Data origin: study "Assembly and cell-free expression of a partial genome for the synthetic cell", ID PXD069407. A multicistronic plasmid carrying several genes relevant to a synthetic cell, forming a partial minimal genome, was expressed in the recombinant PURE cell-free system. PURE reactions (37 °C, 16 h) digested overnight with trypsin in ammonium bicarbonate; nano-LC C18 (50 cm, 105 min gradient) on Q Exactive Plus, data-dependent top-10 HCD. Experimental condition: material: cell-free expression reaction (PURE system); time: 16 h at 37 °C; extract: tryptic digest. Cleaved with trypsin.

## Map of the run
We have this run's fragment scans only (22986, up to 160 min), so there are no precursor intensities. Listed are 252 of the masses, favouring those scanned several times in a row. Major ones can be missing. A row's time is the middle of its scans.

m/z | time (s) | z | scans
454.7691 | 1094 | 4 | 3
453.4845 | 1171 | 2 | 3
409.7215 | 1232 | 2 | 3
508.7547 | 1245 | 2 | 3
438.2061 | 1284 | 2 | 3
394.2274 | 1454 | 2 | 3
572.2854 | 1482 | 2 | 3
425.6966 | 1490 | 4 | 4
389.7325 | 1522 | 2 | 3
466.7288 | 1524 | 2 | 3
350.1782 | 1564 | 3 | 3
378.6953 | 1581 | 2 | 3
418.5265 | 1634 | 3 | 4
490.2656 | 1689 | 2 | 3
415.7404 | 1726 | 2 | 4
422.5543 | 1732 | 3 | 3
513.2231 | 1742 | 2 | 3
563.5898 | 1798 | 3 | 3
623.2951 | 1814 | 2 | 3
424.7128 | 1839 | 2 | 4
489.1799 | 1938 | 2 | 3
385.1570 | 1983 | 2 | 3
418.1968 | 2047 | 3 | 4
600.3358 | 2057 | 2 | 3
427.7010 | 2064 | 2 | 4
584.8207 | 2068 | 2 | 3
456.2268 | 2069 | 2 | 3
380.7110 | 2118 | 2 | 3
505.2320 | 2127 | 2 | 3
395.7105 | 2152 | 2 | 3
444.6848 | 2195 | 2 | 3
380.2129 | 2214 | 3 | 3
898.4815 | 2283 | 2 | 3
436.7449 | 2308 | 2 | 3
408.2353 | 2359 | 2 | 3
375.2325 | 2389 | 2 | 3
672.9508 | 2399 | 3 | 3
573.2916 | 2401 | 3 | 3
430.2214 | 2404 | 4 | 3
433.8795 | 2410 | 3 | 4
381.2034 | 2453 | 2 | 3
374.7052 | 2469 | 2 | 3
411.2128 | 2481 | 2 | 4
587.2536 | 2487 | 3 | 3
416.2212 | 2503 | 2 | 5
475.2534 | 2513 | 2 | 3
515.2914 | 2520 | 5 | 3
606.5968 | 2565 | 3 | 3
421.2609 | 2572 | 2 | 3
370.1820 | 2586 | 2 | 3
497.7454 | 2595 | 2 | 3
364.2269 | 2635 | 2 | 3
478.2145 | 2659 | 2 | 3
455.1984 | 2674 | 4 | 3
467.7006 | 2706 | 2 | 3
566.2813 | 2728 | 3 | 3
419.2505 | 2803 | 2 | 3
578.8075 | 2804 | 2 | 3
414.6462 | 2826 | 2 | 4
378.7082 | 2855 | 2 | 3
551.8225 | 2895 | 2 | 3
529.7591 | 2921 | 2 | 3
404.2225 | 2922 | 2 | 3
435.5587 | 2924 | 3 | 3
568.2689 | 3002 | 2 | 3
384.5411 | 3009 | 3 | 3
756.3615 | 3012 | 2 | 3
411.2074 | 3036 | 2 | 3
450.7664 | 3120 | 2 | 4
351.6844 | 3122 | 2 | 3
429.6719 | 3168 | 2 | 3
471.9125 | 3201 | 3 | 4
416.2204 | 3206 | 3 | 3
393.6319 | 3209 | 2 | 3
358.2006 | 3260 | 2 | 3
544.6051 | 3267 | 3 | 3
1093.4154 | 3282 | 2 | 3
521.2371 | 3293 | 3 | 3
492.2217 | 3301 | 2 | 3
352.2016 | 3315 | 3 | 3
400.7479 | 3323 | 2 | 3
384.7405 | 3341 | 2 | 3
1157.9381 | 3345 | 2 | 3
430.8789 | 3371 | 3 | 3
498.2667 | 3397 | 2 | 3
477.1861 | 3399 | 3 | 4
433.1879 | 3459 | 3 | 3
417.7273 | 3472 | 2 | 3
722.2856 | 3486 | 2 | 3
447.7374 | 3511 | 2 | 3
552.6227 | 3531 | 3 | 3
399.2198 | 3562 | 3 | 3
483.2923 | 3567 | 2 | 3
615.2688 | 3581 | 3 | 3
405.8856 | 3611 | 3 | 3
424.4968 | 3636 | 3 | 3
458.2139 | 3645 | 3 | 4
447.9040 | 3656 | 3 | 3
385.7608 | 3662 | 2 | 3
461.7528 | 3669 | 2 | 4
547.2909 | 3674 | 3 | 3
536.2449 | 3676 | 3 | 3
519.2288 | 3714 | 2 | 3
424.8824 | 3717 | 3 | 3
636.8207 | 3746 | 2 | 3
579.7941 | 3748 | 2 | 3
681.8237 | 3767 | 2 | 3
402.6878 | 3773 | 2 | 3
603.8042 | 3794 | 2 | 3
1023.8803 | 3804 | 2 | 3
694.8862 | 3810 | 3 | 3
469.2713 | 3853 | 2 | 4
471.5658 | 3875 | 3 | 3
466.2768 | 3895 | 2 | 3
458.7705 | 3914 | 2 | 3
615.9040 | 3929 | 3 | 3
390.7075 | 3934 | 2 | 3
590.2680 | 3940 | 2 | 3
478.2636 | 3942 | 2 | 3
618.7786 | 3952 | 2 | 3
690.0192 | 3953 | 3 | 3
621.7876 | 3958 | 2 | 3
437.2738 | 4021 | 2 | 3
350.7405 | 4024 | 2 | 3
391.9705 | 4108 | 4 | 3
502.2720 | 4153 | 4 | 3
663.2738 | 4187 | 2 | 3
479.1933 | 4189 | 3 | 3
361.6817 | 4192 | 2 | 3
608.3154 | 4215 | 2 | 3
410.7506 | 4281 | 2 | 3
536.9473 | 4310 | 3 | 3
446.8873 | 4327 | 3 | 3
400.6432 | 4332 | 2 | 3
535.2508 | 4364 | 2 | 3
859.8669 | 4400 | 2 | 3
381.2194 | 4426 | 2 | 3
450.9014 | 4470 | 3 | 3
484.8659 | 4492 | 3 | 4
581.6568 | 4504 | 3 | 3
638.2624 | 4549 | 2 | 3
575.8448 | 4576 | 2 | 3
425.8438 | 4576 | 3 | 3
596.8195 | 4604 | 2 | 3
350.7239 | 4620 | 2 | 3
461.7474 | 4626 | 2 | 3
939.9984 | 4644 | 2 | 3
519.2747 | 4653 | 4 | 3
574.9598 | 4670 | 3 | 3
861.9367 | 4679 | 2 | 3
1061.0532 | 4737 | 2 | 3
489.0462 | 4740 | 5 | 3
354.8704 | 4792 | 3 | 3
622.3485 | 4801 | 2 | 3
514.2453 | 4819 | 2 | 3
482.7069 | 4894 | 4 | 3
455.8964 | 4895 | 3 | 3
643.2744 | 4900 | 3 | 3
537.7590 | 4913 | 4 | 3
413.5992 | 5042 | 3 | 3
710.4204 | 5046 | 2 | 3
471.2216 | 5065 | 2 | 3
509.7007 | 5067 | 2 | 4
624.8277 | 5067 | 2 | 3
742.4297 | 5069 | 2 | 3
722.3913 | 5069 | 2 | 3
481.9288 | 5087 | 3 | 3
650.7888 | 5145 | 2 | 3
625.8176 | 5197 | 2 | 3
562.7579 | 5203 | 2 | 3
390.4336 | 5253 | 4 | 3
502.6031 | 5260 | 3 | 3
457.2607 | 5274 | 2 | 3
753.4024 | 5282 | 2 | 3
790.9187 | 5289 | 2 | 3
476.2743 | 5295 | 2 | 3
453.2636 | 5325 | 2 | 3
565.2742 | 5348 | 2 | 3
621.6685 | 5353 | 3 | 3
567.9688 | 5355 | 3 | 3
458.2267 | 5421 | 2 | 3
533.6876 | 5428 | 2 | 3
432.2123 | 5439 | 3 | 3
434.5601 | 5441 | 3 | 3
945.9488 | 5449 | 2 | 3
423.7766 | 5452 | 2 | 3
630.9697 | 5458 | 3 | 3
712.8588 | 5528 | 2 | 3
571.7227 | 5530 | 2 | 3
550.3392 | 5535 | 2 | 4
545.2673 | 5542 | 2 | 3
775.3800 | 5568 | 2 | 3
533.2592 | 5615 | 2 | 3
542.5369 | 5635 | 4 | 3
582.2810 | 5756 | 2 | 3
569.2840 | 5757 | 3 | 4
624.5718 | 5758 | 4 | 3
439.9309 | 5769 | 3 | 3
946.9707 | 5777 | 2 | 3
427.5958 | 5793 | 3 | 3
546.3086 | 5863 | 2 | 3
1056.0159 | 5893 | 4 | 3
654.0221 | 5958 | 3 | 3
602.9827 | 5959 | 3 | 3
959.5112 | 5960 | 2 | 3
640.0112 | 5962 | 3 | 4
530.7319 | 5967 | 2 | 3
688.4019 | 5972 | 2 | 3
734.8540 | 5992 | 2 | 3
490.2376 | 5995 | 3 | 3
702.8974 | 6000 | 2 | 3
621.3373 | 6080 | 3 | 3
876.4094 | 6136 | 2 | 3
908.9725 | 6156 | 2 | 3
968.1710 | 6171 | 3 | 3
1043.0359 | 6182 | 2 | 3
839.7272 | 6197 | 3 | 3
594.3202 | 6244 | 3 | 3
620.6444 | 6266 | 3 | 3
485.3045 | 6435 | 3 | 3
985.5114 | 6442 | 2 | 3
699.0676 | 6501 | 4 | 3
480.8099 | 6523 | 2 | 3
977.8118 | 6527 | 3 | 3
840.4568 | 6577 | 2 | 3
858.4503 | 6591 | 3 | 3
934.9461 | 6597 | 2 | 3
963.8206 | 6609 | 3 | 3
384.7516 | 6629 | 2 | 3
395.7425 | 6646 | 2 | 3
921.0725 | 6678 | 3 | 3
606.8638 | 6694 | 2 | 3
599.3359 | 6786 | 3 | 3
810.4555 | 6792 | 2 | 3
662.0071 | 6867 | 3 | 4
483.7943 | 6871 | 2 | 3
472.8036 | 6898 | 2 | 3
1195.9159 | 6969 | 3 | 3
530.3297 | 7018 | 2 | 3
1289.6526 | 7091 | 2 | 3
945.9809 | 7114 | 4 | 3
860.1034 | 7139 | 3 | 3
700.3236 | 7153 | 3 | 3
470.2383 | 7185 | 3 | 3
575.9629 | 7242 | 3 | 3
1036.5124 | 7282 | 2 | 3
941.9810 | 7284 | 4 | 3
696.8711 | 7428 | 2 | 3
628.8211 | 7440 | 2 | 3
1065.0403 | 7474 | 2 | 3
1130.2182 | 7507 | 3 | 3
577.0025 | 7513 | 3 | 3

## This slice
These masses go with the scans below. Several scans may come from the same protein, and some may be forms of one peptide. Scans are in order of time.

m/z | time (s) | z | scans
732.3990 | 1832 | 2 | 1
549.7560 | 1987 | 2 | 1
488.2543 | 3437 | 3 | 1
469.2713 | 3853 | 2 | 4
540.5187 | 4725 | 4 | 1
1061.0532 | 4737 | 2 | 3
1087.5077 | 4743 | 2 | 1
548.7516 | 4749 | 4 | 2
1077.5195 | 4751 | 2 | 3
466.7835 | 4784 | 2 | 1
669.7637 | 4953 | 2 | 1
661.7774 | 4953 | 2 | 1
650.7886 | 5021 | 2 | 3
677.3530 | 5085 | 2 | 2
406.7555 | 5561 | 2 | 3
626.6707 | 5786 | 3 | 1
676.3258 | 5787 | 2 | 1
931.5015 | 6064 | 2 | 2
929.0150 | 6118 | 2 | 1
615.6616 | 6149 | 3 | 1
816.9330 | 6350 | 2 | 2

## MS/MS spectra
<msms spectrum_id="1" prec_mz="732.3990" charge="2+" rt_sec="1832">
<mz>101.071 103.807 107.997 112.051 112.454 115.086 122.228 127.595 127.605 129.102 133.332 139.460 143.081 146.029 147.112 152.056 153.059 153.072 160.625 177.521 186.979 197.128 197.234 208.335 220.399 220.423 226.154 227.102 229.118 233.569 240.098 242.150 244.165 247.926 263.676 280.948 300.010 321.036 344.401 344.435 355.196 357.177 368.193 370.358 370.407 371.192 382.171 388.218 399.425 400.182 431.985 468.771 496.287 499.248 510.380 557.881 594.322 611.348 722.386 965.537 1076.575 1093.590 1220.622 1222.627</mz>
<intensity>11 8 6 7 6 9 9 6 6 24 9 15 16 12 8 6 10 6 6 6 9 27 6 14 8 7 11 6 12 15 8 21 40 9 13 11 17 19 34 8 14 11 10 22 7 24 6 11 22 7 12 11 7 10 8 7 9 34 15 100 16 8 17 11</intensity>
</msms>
ID: AAVEQPEKPAAQPK (firm, 99%)
Peak labels: 965.537: y9; 244.165: y2; 611.348: y6; 129.102: y1-H2O; 371.192: b4; 242.150: b3; 1220.622: b12; 1076.575: y10-NH3; 143.081: b2; 355.196: y3-NH3; 1222.627: y11; 226.154: y2-H2O; 101.071: immonium Q; 357.177: VEQ internal; 499.248: b5; 368.193: PAAQ internal; 594.322: y6-NH3; 115.086: a2; 147.112: y1; 1093.590: y10

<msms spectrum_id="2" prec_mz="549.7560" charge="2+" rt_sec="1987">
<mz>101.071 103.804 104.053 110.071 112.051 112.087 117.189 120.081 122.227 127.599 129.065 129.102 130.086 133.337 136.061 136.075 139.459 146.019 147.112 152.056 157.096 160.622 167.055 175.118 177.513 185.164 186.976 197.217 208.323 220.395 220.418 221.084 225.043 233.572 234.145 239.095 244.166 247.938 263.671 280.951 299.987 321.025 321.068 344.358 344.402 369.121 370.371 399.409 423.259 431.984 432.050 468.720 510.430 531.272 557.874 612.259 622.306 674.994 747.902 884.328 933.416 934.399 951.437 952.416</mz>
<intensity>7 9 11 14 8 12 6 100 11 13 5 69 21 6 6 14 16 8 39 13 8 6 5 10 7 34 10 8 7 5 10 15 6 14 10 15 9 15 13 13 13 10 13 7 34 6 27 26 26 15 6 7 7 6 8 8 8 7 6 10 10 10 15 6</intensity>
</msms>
ID: unidentified

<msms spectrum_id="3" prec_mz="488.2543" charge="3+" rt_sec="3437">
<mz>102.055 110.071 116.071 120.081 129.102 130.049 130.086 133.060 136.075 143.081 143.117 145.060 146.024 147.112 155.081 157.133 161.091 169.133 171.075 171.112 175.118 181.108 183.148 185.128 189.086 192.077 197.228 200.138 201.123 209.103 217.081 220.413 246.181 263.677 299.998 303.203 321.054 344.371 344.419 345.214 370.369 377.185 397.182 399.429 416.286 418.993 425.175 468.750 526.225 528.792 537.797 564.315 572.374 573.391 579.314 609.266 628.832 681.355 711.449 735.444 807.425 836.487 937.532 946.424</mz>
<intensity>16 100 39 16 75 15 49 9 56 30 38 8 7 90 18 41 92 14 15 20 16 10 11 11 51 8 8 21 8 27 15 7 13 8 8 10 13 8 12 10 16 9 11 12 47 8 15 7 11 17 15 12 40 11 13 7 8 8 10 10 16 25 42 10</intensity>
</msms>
ID: TSEAHTTYGVIGVK (firm, 99%)
Peak labels: 110.071: immonium H; 161.091: a2; 147.112: y1; 129.102: y1-H2O; 136.075: immonium Y; 189.086: b2; 130.086: y1-NH3; 416.286: y4; 937.532: y9; 572.374: y6; 143.117: IG-CO internal; 209.103: AH internal; 836.487: y8; 171.112: IG internal; 528.792: y10-H2O^2; 102.055: immonium E; 217.081: SE internal; 425.175: SEAH internal; 171.075: b2-H2O; 537.797: y10^2; 246.181: y2; 564.315: y11-H2O^2; 526.225: b5; 303.203: y3; 735.444: y7; 181.108: AH-CO internal; 681.355: y13^2; 628.832: y12-H2O^2; 609.266: b6-H2O

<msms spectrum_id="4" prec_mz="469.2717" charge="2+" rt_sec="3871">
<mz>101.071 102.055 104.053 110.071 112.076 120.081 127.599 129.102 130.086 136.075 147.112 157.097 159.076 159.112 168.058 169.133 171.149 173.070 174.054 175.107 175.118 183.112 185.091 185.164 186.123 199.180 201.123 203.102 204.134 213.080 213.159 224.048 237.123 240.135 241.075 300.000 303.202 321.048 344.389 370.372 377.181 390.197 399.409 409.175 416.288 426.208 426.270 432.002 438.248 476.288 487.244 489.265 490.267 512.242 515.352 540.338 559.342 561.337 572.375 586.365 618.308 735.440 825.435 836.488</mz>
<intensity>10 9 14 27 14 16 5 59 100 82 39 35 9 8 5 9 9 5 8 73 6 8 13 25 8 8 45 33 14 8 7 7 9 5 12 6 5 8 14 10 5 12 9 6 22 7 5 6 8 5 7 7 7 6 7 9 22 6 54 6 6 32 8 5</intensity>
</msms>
Against scan 3, the neutral mass is about 525.21 Da lighter. Shared peaks include scan 3's y1, y3, y4, y6, y7 and y8.
ID: TTYGVIGVK (firm, 98%)
Peak labels: 130.086: y1-NH3; 136.075: immonium Y; 175.107: a2; 129.102: y1-H2O; 572.375: y6; 147.112: y1; 157.097: GV internal; 203.102: b2; 735.440: y7; 185.164: VI-CO internal; 416.288: y4; 185.091: b2-H2O; 515.352: y5; 213.159: VI internal; 836.488: y8; 303.202: y3

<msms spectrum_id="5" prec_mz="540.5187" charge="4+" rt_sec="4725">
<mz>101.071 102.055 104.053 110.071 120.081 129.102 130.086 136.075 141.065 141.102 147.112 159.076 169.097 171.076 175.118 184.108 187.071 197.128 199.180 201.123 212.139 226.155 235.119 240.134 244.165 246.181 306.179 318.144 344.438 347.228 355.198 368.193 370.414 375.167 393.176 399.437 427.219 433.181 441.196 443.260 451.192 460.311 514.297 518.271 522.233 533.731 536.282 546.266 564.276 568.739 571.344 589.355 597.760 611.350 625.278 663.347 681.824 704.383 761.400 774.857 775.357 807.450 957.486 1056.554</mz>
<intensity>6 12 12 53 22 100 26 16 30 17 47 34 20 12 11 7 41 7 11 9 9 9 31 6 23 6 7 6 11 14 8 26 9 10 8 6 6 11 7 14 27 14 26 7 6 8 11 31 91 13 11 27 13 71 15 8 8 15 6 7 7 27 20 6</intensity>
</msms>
ID: GEILGGMAAVEQPEKPAAQPK plus a calcium ion in place of two protons (+37.947 Da), site not determined (tentative, 40%)
Peak labels: 129.102: y1-H2O; 611.350: y6; 147.112: y1; 187.071: b2; 159.076: a2; 514.297: y5; 130.086: y1-NH3; 368.193: PAAQ internal; 244.165: y2; 443.260: y4; 102.055: immonium E; 104.053: immonium M; 226.155: y2-H2O; 355.198: y3-NH3; 775.357: b15^2 isotope; 306.179: y6^2; 774.857: b15^2; 101.071: immonium Q; 240.134: PAA internal

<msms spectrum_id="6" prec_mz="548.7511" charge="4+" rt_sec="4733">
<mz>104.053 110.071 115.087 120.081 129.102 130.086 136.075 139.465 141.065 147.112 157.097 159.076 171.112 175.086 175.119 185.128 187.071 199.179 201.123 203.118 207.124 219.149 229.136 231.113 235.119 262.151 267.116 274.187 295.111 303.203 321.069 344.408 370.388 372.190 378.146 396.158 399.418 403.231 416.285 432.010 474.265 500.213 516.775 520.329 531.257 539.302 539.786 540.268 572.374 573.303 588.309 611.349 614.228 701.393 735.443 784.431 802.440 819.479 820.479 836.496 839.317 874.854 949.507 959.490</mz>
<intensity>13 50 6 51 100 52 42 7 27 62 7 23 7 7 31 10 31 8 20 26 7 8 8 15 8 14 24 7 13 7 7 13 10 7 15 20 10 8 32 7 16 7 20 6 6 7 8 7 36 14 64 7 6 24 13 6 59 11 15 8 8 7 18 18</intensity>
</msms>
ID: ADIDYNTSEAHTTYGVIGVK and a calcium ion in place of two protons (+37.947 Da), position not fixed by the fragments (tentative, 40%)
Peak labels: 129.102: y1-H2O; 147.112: y1; 130.086: y1-NH3; 110.071: immonium H; 136.075: immonium Y; 572.374: y6; 416.285: y4; 187.071: b2; 159.076: a2; 735.443: y7; 839.317: b15^2; 836.496: y8; 303.203: y3

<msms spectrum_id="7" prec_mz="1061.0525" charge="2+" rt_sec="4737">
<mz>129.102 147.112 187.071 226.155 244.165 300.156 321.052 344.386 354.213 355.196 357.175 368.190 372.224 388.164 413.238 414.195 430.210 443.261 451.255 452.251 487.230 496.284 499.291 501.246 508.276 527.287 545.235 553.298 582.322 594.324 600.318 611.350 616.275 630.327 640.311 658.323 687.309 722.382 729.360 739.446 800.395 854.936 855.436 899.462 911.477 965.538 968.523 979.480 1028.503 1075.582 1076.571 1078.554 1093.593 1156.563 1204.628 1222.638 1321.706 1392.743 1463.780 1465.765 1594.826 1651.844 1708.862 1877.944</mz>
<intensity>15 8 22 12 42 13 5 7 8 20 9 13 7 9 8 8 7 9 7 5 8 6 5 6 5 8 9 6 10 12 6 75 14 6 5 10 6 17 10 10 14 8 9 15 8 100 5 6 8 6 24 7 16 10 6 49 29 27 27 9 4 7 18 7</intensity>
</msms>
Compared with scan 1, the neutral mass is about 657.31 Da heavier. The peaks in common include scan 1's y1, y2, y6, y9, y10 and y11. Shifted by that mass: that scan's b2 to 800.395 (b9 here), b3 to 899.462 (b10 here), b4 to 1028.503 (b11 here), b5 to 1156.563 (b12 here), b12 to 1877.944 (b19 here).
ID: GEILGGMAAVEQPEKPAAQPK (firm, 99%)
Peak labels: 965.538: y9; 611.350: y6; 1222.638: y11; 244.165: y2; 1321.706: y12; 1463.780: y14; 1392.743: y13; 1076.571: y10-NH3; 187.071: b2; 355.196: y3-NH3; 1708.862: y17; 1093.593: y10; 899.462: b10; 129.102: y1-H2O; 800.395: b9; 300.156: b3; 368.190: PAAQ internal; 594.324: y6-NH3; 226.155: y2-H2O; 1156.563: b12; 729.360: b8; 739.446: y7; 658.323: b7; 443.261: y4; 357.175: VEQ internal; 855.436: y17^2 isotope; 354.213: y3-H2O; 1028.503: b11; 147.112: y1; 854.936: y17^2; 911.477: y18^2; 413.238: b4; 372.224: y3; 1877.944: b19; 1651.844: y16; 1204.628: y11-H2O; 979.480: b20-NH3^2; 630.327: a7; 1075.582: y10-H2O; 452.251: b5-H2O; 640.311: b7-H2O; 1594.826: y15

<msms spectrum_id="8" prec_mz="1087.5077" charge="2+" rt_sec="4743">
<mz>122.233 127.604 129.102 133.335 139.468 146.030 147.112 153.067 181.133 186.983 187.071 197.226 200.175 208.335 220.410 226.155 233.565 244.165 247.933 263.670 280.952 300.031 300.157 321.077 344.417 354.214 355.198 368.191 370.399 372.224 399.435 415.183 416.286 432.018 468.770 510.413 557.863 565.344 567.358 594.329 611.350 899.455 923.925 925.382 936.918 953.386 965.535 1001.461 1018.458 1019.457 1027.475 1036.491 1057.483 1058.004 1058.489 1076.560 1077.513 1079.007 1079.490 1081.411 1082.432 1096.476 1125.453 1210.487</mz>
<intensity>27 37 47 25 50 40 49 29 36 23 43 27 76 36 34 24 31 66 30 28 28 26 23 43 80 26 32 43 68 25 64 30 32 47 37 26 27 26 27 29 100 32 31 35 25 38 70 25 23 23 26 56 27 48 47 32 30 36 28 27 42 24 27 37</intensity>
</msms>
ID: GEILGGMAAVEQPEKPAAQPK with an iron(III) ion in place of three protons (+52.911 Da) (unlocalised) (tentative, 40%)
Peak labels: 611.350: y6; 965.535: y9; 244.165: y2; 147.112: y1; 129.102: y1-H2O; 368.191: PAAQ internal; 187.071: b2; 1079.007: p-NH3^2; 1076.560: y10-NH3; 355.198: y3-NH3; 899.455: b10; 594.329: y6-NH3; 1081.411: b11; 354.214: y3-H2O; 372.224: y3; 226.155: y2-H2O; 300.157: b3

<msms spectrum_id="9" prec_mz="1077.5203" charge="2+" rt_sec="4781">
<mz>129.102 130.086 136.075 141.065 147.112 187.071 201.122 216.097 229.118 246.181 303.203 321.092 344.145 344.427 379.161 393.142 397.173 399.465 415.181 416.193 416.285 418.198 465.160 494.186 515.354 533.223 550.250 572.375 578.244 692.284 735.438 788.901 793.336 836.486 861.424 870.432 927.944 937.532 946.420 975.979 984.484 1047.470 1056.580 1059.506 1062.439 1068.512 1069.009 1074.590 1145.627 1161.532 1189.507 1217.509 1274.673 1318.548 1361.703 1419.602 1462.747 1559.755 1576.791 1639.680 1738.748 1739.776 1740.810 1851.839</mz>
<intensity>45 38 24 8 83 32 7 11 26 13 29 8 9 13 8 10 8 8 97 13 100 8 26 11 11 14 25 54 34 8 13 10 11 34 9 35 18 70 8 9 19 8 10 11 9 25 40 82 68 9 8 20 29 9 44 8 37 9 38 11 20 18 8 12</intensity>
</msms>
Compared with scan 3, the neutral mass is about 691.28 Da heavier. Recurring here: that scan's y1, y2, y3, y4, y6, y7, y8 and y9. Moved by the same mass: scan 3's b5 to 1217.509 (b11 here).
ID: ADIDYNTSEAHTTYGVIGVK (firm, 99%)
Peak labels: 416.285: y4; 415.181: b4; 147.112: y1; 1074.590: y10; 937.532: y9; 1145.627: y11; 572.375: y6; 129.102: y1-H2O; 1361.703: y13; 1069.009: p-NH3^2; 1576.791: y15; 130.086: y1-NH3; 1462.747: y14; 870.432: y16^2; 836.486: y8; 578.244: b5; 187.071: b2; 303.203: y3; 1274.673: y12; 229.118: DI internal; 550.250: a5; 1068.512: p-H2O^2; 136.075: immonium Y; 1217.509: b11; 1738.748: b16; 984.484: y18^2; 927.944: y17^2; 735.438: y7; 246.181: y2; 1851.839: b17; 515.354: y5; 494.186: DYNT internal; 1639.680: b15; 216.097: NT internal; 793.336: b7; 1056.580: y10-H2O; 393.142: DYN internal; 788.901: y15^2; 344.145: DID internal; 1318.548: b12; 975.979: y18-NH3^2; 1559.755: y15-NH3; 1062.439: b10-H2O; 861.424: y16-H2O^2; 379.161: YNT internal; 397.173: b4-H2O; 1189.507: a11; 692.284: b6; 946.420: b18-NH3^2; 1419.602: b13; 201.122: DI-CO internal

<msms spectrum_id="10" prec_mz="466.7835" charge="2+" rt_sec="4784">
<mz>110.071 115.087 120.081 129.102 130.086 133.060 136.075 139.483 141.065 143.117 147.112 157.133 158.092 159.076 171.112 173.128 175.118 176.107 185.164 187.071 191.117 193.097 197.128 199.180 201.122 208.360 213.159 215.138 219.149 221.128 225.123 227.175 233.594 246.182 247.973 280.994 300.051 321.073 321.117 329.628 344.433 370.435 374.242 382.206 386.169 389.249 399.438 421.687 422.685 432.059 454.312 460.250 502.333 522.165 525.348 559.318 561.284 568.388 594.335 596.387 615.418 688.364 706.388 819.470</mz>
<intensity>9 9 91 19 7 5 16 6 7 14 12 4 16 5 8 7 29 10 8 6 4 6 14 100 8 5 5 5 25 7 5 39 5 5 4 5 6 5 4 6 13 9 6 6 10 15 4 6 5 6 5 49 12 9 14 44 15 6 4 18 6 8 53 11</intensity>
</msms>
ID: LLKGM[Oxidation]AGVK (tentative, 50%)
Peak labels: 199.180: a2; 706.388: y7; 559.318: b5; 227.175: b2; 129.102: y1-H2O; 147.112: y1; 819.470: y8; 130.086: y1-NH3; 374.242: y4; 246.182: y2

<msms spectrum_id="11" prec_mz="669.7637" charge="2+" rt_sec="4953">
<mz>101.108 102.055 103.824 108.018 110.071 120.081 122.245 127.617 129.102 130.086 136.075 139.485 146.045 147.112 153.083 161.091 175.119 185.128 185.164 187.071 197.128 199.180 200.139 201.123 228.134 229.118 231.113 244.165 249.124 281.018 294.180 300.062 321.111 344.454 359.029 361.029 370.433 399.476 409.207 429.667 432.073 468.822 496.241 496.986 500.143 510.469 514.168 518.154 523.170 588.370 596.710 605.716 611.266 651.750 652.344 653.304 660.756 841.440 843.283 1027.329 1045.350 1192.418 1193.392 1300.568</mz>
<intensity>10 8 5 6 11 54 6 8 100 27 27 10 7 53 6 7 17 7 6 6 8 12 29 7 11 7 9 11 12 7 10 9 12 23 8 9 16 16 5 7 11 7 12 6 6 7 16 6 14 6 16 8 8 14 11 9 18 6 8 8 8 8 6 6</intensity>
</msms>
ID: EFADNLDSDFK + a calcium ion in place of two protons (+37.947 Da) (site open) (good, 90%)
Peak labels: 129.102: y1-H2O; 120.081: immonium F; 147.112: y1; 130.086: y1-NH3; 660.756: p-H2O^2; 496.241: y4; 249.124: a2; 101.108: immonium K; 294.180: y2; 611.266: y5; 102.055: a1; 1192.418: b10; 843.283: b7; 1045.350: b9; 1027.329: b9-H2O; 409.207: y3

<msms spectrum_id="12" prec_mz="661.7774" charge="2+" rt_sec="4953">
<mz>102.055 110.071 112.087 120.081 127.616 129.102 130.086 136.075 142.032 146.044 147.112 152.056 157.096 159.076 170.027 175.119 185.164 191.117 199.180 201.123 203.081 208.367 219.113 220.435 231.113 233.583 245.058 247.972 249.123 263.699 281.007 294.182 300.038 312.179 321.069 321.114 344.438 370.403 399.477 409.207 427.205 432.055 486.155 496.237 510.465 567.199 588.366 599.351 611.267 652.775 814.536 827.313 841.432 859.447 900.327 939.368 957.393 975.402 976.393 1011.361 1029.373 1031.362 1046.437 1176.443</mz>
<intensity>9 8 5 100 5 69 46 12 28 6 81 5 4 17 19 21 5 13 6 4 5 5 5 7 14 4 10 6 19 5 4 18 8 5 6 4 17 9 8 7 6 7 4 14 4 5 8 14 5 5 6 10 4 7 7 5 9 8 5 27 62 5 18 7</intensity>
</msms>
Compared with scan 11, this peptide measures about 15.97 Da lighter. The peaks in common include that scan's y1, y2, y3, y4 and y5. Shifted by that mass: that scan's b7 to 827.313, b9 to 1029.373, b10 to 1176.443.
ID: EFADNLDSDFK, carrying a sodium ion in place of a proton (+21.982 Da) at an undetermined site (good, 90%)
Peak labels: 120.081: immonium F; 147.112: y1; 129.102: y1-H2O; 1029.373: b9; 130.086: y1-NH3; 1011.361: b9-H2O; 249.123: a2; 1046.437: y9; 294.182: y2; 496.237: y4; 191.117: FA-CO internal; 827.313: b7; 102.055: a1; 957.393: y8-H2O; 975.402: y8; 409.207: y3; 1176.443: b10; 611.267: y5; 219.113: FA internal; 652.775: p-H2O^2

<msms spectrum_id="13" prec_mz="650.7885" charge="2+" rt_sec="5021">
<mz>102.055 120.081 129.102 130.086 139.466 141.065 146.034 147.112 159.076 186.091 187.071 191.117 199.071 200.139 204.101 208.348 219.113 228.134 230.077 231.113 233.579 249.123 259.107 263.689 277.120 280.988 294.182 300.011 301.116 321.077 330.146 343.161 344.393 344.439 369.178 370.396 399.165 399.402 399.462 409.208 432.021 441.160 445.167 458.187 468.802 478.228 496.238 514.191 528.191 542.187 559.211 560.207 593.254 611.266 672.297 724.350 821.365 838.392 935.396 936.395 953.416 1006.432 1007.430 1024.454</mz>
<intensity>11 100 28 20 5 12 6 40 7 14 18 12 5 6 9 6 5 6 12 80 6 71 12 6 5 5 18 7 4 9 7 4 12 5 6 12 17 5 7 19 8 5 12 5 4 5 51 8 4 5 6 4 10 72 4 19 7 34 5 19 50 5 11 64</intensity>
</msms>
Relative to scan 12, this peptide measures about 21.98 Da lighter. Recurring here: scan 12's y1, y2, y3, y4 and y5. Shifted by that mass: that scan's y8 to 953.416, y9 to 1024.454.
ID: EFADNLDSDFK (firm, 99%)
Peak labels: 120.081: immonium F; 611.266: y5; 249.123: a2; 1024.454: y9; 496.238: y4; 953.416: y8; 147.112: y1; 838.392: y7; 129.102: y1-H2O; 130.086: y1-NH3; 409.208: y3; 724.350: y6; 936.395: y8-NH3; 187.071: AD internal; 294.182: y2; 230.077: DN internal; 191.117: FA-CO internal; 445.167: b4-H2O; 259.107: b2-H2O; 102.055: a1; 1007.430: y9-NH3; 593.254: y5-H2O; 159.076: AD-CO internal; 330.146: b3-H2O; 821.365: y7-NH3; 200.139: NL-CO internal; 559.211: b5-H2O; 228.134: NL internal; 478.228: y4-H2O; 219.113: FA internal; 935.396: y8-H2O; 1006.432: y9-H2O; 277.120: b2; 458.187: DNLD internal; 301.116: ADN internal; 343.161: DNL internal; 672.297: b6-H2O

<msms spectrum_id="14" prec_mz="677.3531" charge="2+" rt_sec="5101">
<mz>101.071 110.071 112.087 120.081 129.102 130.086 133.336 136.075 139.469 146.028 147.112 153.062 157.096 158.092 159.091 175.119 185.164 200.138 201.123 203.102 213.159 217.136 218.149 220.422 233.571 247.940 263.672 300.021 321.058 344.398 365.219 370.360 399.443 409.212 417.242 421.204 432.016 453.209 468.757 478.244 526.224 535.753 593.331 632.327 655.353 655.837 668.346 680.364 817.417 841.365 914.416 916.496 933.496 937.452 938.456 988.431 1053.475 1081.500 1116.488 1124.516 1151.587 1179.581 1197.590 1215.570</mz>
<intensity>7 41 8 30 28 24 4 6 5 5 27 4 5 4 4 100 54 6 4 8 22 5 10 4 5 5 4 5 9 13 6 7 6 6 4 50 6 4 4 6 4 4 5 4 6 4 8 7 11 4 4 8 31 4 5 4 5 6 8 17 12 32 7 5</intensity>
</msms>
ID: LVADSITSQLER with a sodium ion in place of a proton (+21.982 Da) (unlocalised) (good, 90%)
Peak labels: 175.119: y1; 185.164: a2; 421.204: b4; 1179.581: b11; 933.496: y8; 213.159: b2; 1124.516: y10-NH3; 1151.587: a11; 112.087: immonium R-NH3; 668.346: p-H2O^2; 101.071: immonium Q; 1053.475: y9-NH3; 201.123: SI internal; 535.753: y9^2; 937.452: b9; 632.327: y5; 158.092: y1-NH3; 417.242: y3

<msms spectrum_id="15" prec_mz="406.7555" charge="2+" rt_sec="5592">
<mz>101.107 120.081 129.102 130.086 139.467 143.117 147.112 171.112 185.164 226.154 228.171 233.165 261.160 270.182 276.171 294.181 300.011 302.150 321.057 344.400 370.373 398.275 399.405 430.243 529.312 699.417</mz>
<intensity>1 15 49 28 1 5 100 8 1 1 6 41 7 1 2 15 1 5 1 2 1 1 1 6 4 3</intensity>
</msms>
ID: LGIVKPW (good, 90%)
Peak labels: 171.112: b2; 430.243: y3; 302.150: y2; 143.117: a2; 529.312: y4; 699.417: y6; 101.107: immonium K

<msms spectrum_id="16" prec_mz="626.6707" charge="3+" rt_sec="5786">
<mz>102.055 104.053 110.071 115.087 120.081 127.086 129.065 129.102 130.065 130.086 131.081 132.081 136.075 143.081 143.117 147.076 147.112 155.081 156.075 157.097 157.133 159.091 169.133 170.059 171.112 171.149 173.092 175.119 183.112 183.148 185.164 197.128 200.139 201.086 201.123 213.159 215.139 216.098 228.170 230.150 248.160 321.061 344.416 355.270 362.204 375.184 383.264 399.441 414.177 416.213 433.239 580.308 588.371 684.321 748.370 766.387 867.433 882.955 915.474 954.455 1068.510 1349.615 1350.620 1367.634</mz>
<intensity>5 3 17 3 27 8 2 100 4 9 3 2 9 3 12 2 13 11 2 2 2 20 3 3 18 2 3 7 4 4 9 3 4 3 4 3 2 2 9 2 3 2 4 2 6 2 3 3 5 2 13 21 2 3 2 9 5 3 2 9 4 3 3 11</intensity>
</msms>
ID: LGIVKPW[Oxidation]NSTWFANTK (fair, 65%); alternatively LGIVKP[Oxidation]WNSTWFANTK (speculative, 10%)
Peak labels (best match): 129.102: y1-H2O; 120.081: immonium F; 580.308: y5; 159.091: immonium W; 171.112: b2; 433.239: y4; 147.112: y1; 143.117: a2; 1367.634: y11; 185.164: IV-CO internal; 228.170: VK internal; 766.387: y6; 130.086: y1-NH3; 362.204: y3; 867.433: y7; 414.177: PW[Oxidation]N internal; 1068.510: y9; 248.160: y2; 684.321: y11^2; 882.955: y15^2; 213.159: IV internal; 173.092: y3-NH3^2; 1350.620: y11-NH3; 1349.615: y11-H2O; 383.264: b4; 375.184: y6-NH3^2; 748.370: y12^2; 416.213: y4-NH3; 216.098: NT internal; 355.270: a4; 230.150: y2-H2O

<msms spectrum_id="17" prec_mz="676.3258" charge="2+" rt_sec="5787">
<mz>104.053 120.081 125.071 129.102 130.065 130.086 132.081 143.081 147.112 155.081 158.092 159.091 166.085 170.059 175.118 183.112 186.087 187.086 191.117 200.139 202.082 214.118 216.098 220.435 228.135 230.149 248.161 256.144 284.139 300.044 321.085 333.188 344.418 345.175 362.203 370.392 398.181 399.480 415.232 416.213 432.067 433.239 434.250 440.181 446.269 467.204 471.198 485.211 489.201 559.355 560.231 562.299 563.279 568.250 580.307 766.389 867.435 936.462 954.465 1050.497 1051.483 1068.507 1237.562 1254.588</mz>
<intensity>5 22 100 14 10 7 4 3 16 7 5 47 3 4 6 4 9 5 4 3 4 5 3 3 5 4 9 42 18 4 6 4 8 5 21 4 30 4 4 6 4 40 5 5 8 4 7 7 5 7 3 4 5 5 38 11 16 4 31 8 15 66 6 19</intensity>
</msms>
ID: PWNSTWFANTK (firm, 99%)
Peak labels: 1068.507: y9; 159.091: immonium W; 256.144: a2; 433.239: y4; 580.307: y5; 954.465: y8; 398.181: b3; 120.081: immonium F; 362.203: y3; 1254.588: y10; 284.139: b2; 147.112: y1; 867.435: y7; 1051.483: y9-NH3; 129.102: y1-H2O; 766.389: y6; 186.087: AN internal; 248.161: y2; 1050.497: y9-H2O; 485.211: b4; 130.086: y1-NH3; 1237.562: y10-NH3; 416.213: y4-NH3; 158.092: AN-CO internal; 568.250: b5-H2O; 563.279: y5-NH3; 345.175: y3-NH3; 467.204: b4-H2O; 936.462: y8-H2O; 230.149: y2-H2O; 202.082: NS internal; 415.232: y4-H2O; 562.299: y5-H2O; 216.098: NT internal

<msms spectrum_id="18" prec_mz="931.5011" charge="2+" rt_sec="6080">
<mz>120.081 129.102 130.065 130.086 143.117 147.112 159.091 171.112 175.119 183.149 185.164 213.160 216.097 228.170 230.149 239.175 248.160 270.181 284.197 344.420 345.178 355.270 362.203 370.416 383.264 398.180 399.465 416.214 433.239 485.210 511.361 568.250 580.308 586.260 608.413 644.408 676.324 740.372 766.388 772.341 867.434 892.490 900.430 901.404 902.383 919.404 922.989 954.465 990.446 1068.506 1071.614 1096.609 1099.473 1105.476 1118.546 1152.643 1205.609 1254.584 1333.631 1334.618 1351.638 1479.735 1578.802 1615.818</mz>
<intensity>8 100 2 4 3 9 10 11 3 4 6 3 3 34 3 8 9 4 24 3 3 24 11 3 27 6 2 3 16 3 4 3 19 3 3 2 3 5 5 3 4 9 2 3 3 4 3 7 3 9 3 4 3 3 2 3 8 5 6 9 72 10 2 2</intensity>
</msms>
Compared with scan 17, the neutral mass is about 510.35 Da heavier. The peaks in common include that scan's y3, y4, y5, y6, y7, y8, y9 and y10.
ID: LGIVKPWNSTWFANTK (firm, 99%)
Peak labels: 129.102: y1-H2O; 1351.638: y11; 228.170: VK internal; 383.264: b4; 355.270: a4; 284.197: b3; 580.308: y5; 433.239: y4; 171.112: b2; 362.203: y3; 1479.735: y12; 159.091: immonium W; 1334.618: y11-NH3; 1068.506: y9; 147.112: y1; 248.160: y2; 120.081: immonium F; 954.465: y8; 185.164: IV-CO internal; 398.180: PWN internal; 1333.631: y11-H2O; 1254.584: y10; 766.388: y6; 740.372: y12^2; 867.434: y7; 130.086: y1-NH3; 1096.609: b10; 270.181: GIV internal; 511.361: b5; 230.149: y2-H2O; 416.214: y4-NH3; 922.989: p-NH3^2; 608.413: b6; 586.260: PWNST internal; 143.117: a2; 345.178: y3-NH3; 485.210: PWNS internal; 676.324: y11^2; 772.341: PWNSTW internal; 216.097: NT internal; 213.160: IV internal; 1578.802: y13

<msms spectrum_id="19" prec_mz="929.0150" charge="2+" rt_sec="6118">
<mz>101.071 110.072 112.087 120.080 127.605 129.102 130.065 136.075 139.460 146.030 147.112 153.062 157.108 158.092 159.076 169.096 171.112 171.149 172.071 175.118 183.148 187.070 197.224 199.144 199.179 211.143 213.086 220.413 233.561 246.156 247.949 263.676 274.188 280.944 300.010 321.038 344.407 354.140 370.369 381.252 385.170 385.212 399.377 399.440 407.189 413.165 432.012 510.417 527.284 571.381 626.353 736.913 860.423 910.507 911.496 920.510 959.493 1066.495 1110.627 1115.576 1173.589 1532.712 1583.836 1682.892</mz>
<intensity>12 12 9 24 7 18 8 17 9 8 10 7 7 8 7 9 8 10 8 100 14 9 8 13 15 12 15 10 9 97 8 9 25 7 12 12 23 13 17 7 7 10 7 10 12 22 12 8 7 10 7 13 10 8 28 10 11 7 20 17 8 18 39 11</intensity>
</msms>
ID: VVADIAGVPAQINIAEVR with a sodium ion in place of a proton (+21.982 Da); the site is not settled (tentative, 40%)
Peak labels: 175.118: y1; 1583.836: b16; 274.188: y2; 1110.627: y10; 199.144: b2; 101.071: immonium Q; 407.189: b4; 1682.892: b17; 920.510: p-NH3^2; 385.212: y3-H2O; 171.149: a2; 112.087: immonium R-NH3; 158.092: y1-NH3; 157.108: y1-H2O

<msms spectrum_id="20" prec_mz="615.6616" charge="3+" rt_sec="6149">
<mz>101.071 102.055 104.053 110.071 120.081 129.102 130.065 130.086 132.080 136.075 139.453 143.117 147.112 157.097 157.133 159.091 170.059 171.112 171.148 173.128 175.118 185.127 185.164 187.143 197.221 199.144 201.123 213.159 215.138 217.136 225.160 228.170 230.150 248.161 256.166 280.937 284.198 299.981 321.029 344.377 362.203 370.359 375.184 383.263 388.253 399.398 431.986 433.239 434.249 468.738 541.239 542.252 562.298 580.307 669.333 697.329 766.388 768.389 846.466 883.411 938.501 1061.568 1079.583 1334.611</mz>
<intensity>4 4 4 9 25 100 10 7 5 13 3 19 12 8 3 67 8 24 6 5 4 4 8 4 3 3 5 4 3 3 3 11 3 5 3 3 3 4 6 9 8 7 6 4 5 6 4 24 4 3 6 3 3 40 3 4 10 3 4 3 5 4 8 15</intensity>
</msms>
Relative to scan 18, this peptide measures about 17.02 Da lighter. Shared peaks include that scan's b3, b4, y1, y2, y3, y4, y5 and y6. Moved by the same mass: scan 18's b10 to 1079.583, y11 to 1334.611.
ID: LGIVKPWN[Ammonia-loss]STWFANTK (fair, 70%)
Peak labels: 129.102: y1-H2O; 159.091: immonium W; 580.307: y5; 120.081: immonium F; 433.239: y4; 171.112: b2; 143.117: a2; 1334.611: y11; 147.112: y1; 228.170: VK internal; 766.388: y6; 185.164: IV-CO internal; 362.203: y3; 1079.583: b10; 130.086: y1-NH3; 375.184: y6-NH3^2; 248.161: y2; 213.159: IV internal; 383.263: b4; 1061.568: b10-H2O; 284.198: b3; 230.150: y2-H2O; 562.298: y5-H2O

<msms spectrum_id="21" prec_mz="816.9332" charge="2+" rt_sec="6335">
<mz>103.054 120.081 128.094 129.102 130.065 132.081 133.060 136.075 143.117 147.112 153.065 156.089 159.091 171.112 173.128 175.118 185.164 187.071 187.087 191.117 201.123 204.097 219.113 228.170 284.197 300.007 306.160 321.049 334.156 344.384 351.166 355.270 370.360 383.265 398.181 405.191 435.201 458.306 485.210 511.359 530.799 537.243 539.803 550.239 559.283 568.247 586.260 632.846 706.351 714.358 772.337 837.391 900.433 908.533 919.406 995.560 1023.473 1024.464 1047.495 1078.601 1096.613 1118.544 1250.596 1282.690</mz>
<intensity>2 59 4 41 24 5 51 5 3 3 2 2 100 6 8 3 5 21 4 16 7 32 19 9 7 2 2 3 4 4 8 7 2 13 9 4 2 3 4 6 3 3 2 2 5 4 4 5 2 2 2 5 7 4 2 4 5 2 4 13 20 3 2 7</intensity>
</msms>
Relative to scan 18, the neutral mass is about 229.14 Da lighter. Recurring here: that scan's b2, b3, b4, b5 and b10. Moved by the same mass: scan 18's y4 to 204.097 (y2 here), y5 to 351.166 (y3 here), y6 to 537.243 (y4 here), y12 to 1250.596 (y10 here).
ID: LGIVKPWNSTWFAN (firm, 99%)
Peak labels: 159.091: immonium W; 120.081: immonium F; 133.060: y1; 204.097: y2; 187.071: y2-NH3; 1096.613: b10; 219.113: FA internal; 191.117: FA-CO internal; 383.265: b4; 1078.601: b10-H2O; 228.170: VK internal; 398.181: PWN internal; 351.166: y3; 284.197: b3; 355.270: a4; 1282.690: b11; 171.112: b2; 511.359: b5; 632.846: b11-H2O^2; 908.533: b8; 405.191: WFA internal; 334.156: WF internal; 995.560: b9; 485.210: PWNS internal; 586.260: PWNST internal; 537.243: y4; 143.117: a2; 306.160: WF-CO internal; 772.337: PWNSTW internal; 435.201: TWF internal; 1250.596: y10; 539.803: b10-H2O^2

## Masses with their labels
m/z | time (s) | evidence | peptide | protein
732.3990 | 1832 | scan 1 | AAVEQPEKPAAQPK | rpsC
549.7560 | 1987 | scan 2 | unassigned | -
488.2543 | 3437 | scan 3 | TSEAHTTYGVIGVK | rpsC
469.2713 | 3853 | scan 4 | TTYGVIGVK | rpsC
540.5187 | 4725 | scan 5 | GEILGGMAAVEQPEKPAAQPK + a calcium ion in place of two protons (+37.947 Da) (site open) (only a guess) | rpsC, if the peptide is right
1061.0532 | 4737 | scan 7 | GEILGGMAAVEQPEKPAAQPK | rpsC
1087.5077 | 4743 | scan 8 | GEILGGMAAVEQPEKPAAQPK plus an iron(III) ion in place of three protons (+52.911 Da), site not determined (only a guess) | rpsC, if the peptide is right
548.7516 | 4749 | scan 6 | ADIDYNTSEAHTTYGVIGVK and a calcium ion in place of two protons (+37.947 Da), position not fixed by the fragments (only a guess) | rpsC, if the peptide is right
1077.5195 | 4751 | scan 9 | ADIDYNTSEAHTTYGVIGVK | rpsC
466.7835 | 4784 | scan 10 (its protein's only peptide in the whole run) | LLKGM[Oxidation]AGVK (uncertain) | yhiD, if the peptide is right (rests on one peptide)
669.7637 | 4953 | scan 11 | EFADNLDSDFK and a calcium ion in place of two protons (+37.947 Da), position not fixed by the fragments | rpsC
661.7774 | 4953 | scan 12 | EFADNLDSDFK, carrying a sodium ion in place of a proton (+21.982 Da) at an undetermined site | rpsC
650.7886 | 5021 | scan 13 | EFADNLDSDFK | rpsC
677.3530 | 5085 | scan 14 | LVADSITSQLER with a sodium ion in place of a proton (+21.982 Da) (unlocalised) | rpsC
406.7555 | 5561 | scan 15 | LGIVKPW | rpsC
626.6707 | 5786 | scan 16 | LGIVKPW[Oxidation]NSTWFANTK (uncertain) | rpsC, if the peptide is right
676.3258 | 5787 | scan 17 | PWNSTWFANTK | rpsC
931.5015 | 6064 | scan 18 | LGIVKPWNSTWFANTK | rpsC
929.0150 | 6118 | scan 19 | VVADIAGVPAQINIAEVR with a sodium ion in place of a proton (+21.982 Da) (unlocalised) (only a guess) | rpsC, if the peptide is right
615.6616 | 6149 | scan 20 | LGIVKPWN[Ammonia-loss]STWFANTK (uncertain) | rpsC, if the peptide is right
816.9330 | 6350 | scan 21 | LGIVKPWNSTWFAN | rpsC

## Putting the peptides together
- Scans 1, 3, 4, 7, 9, 11, 12, 13, 14, 15, 17, 18 and 21: 11 peptides of Small ribosomal subunit protein uS3 (rpsC, P0A7V5, Escherichia coli). These scans cover residues 12-38, 115-126, 180-199 and 205-225 of its 233 residues. Scans 5, 6, 8, 16, 19 and 20 may belong here too.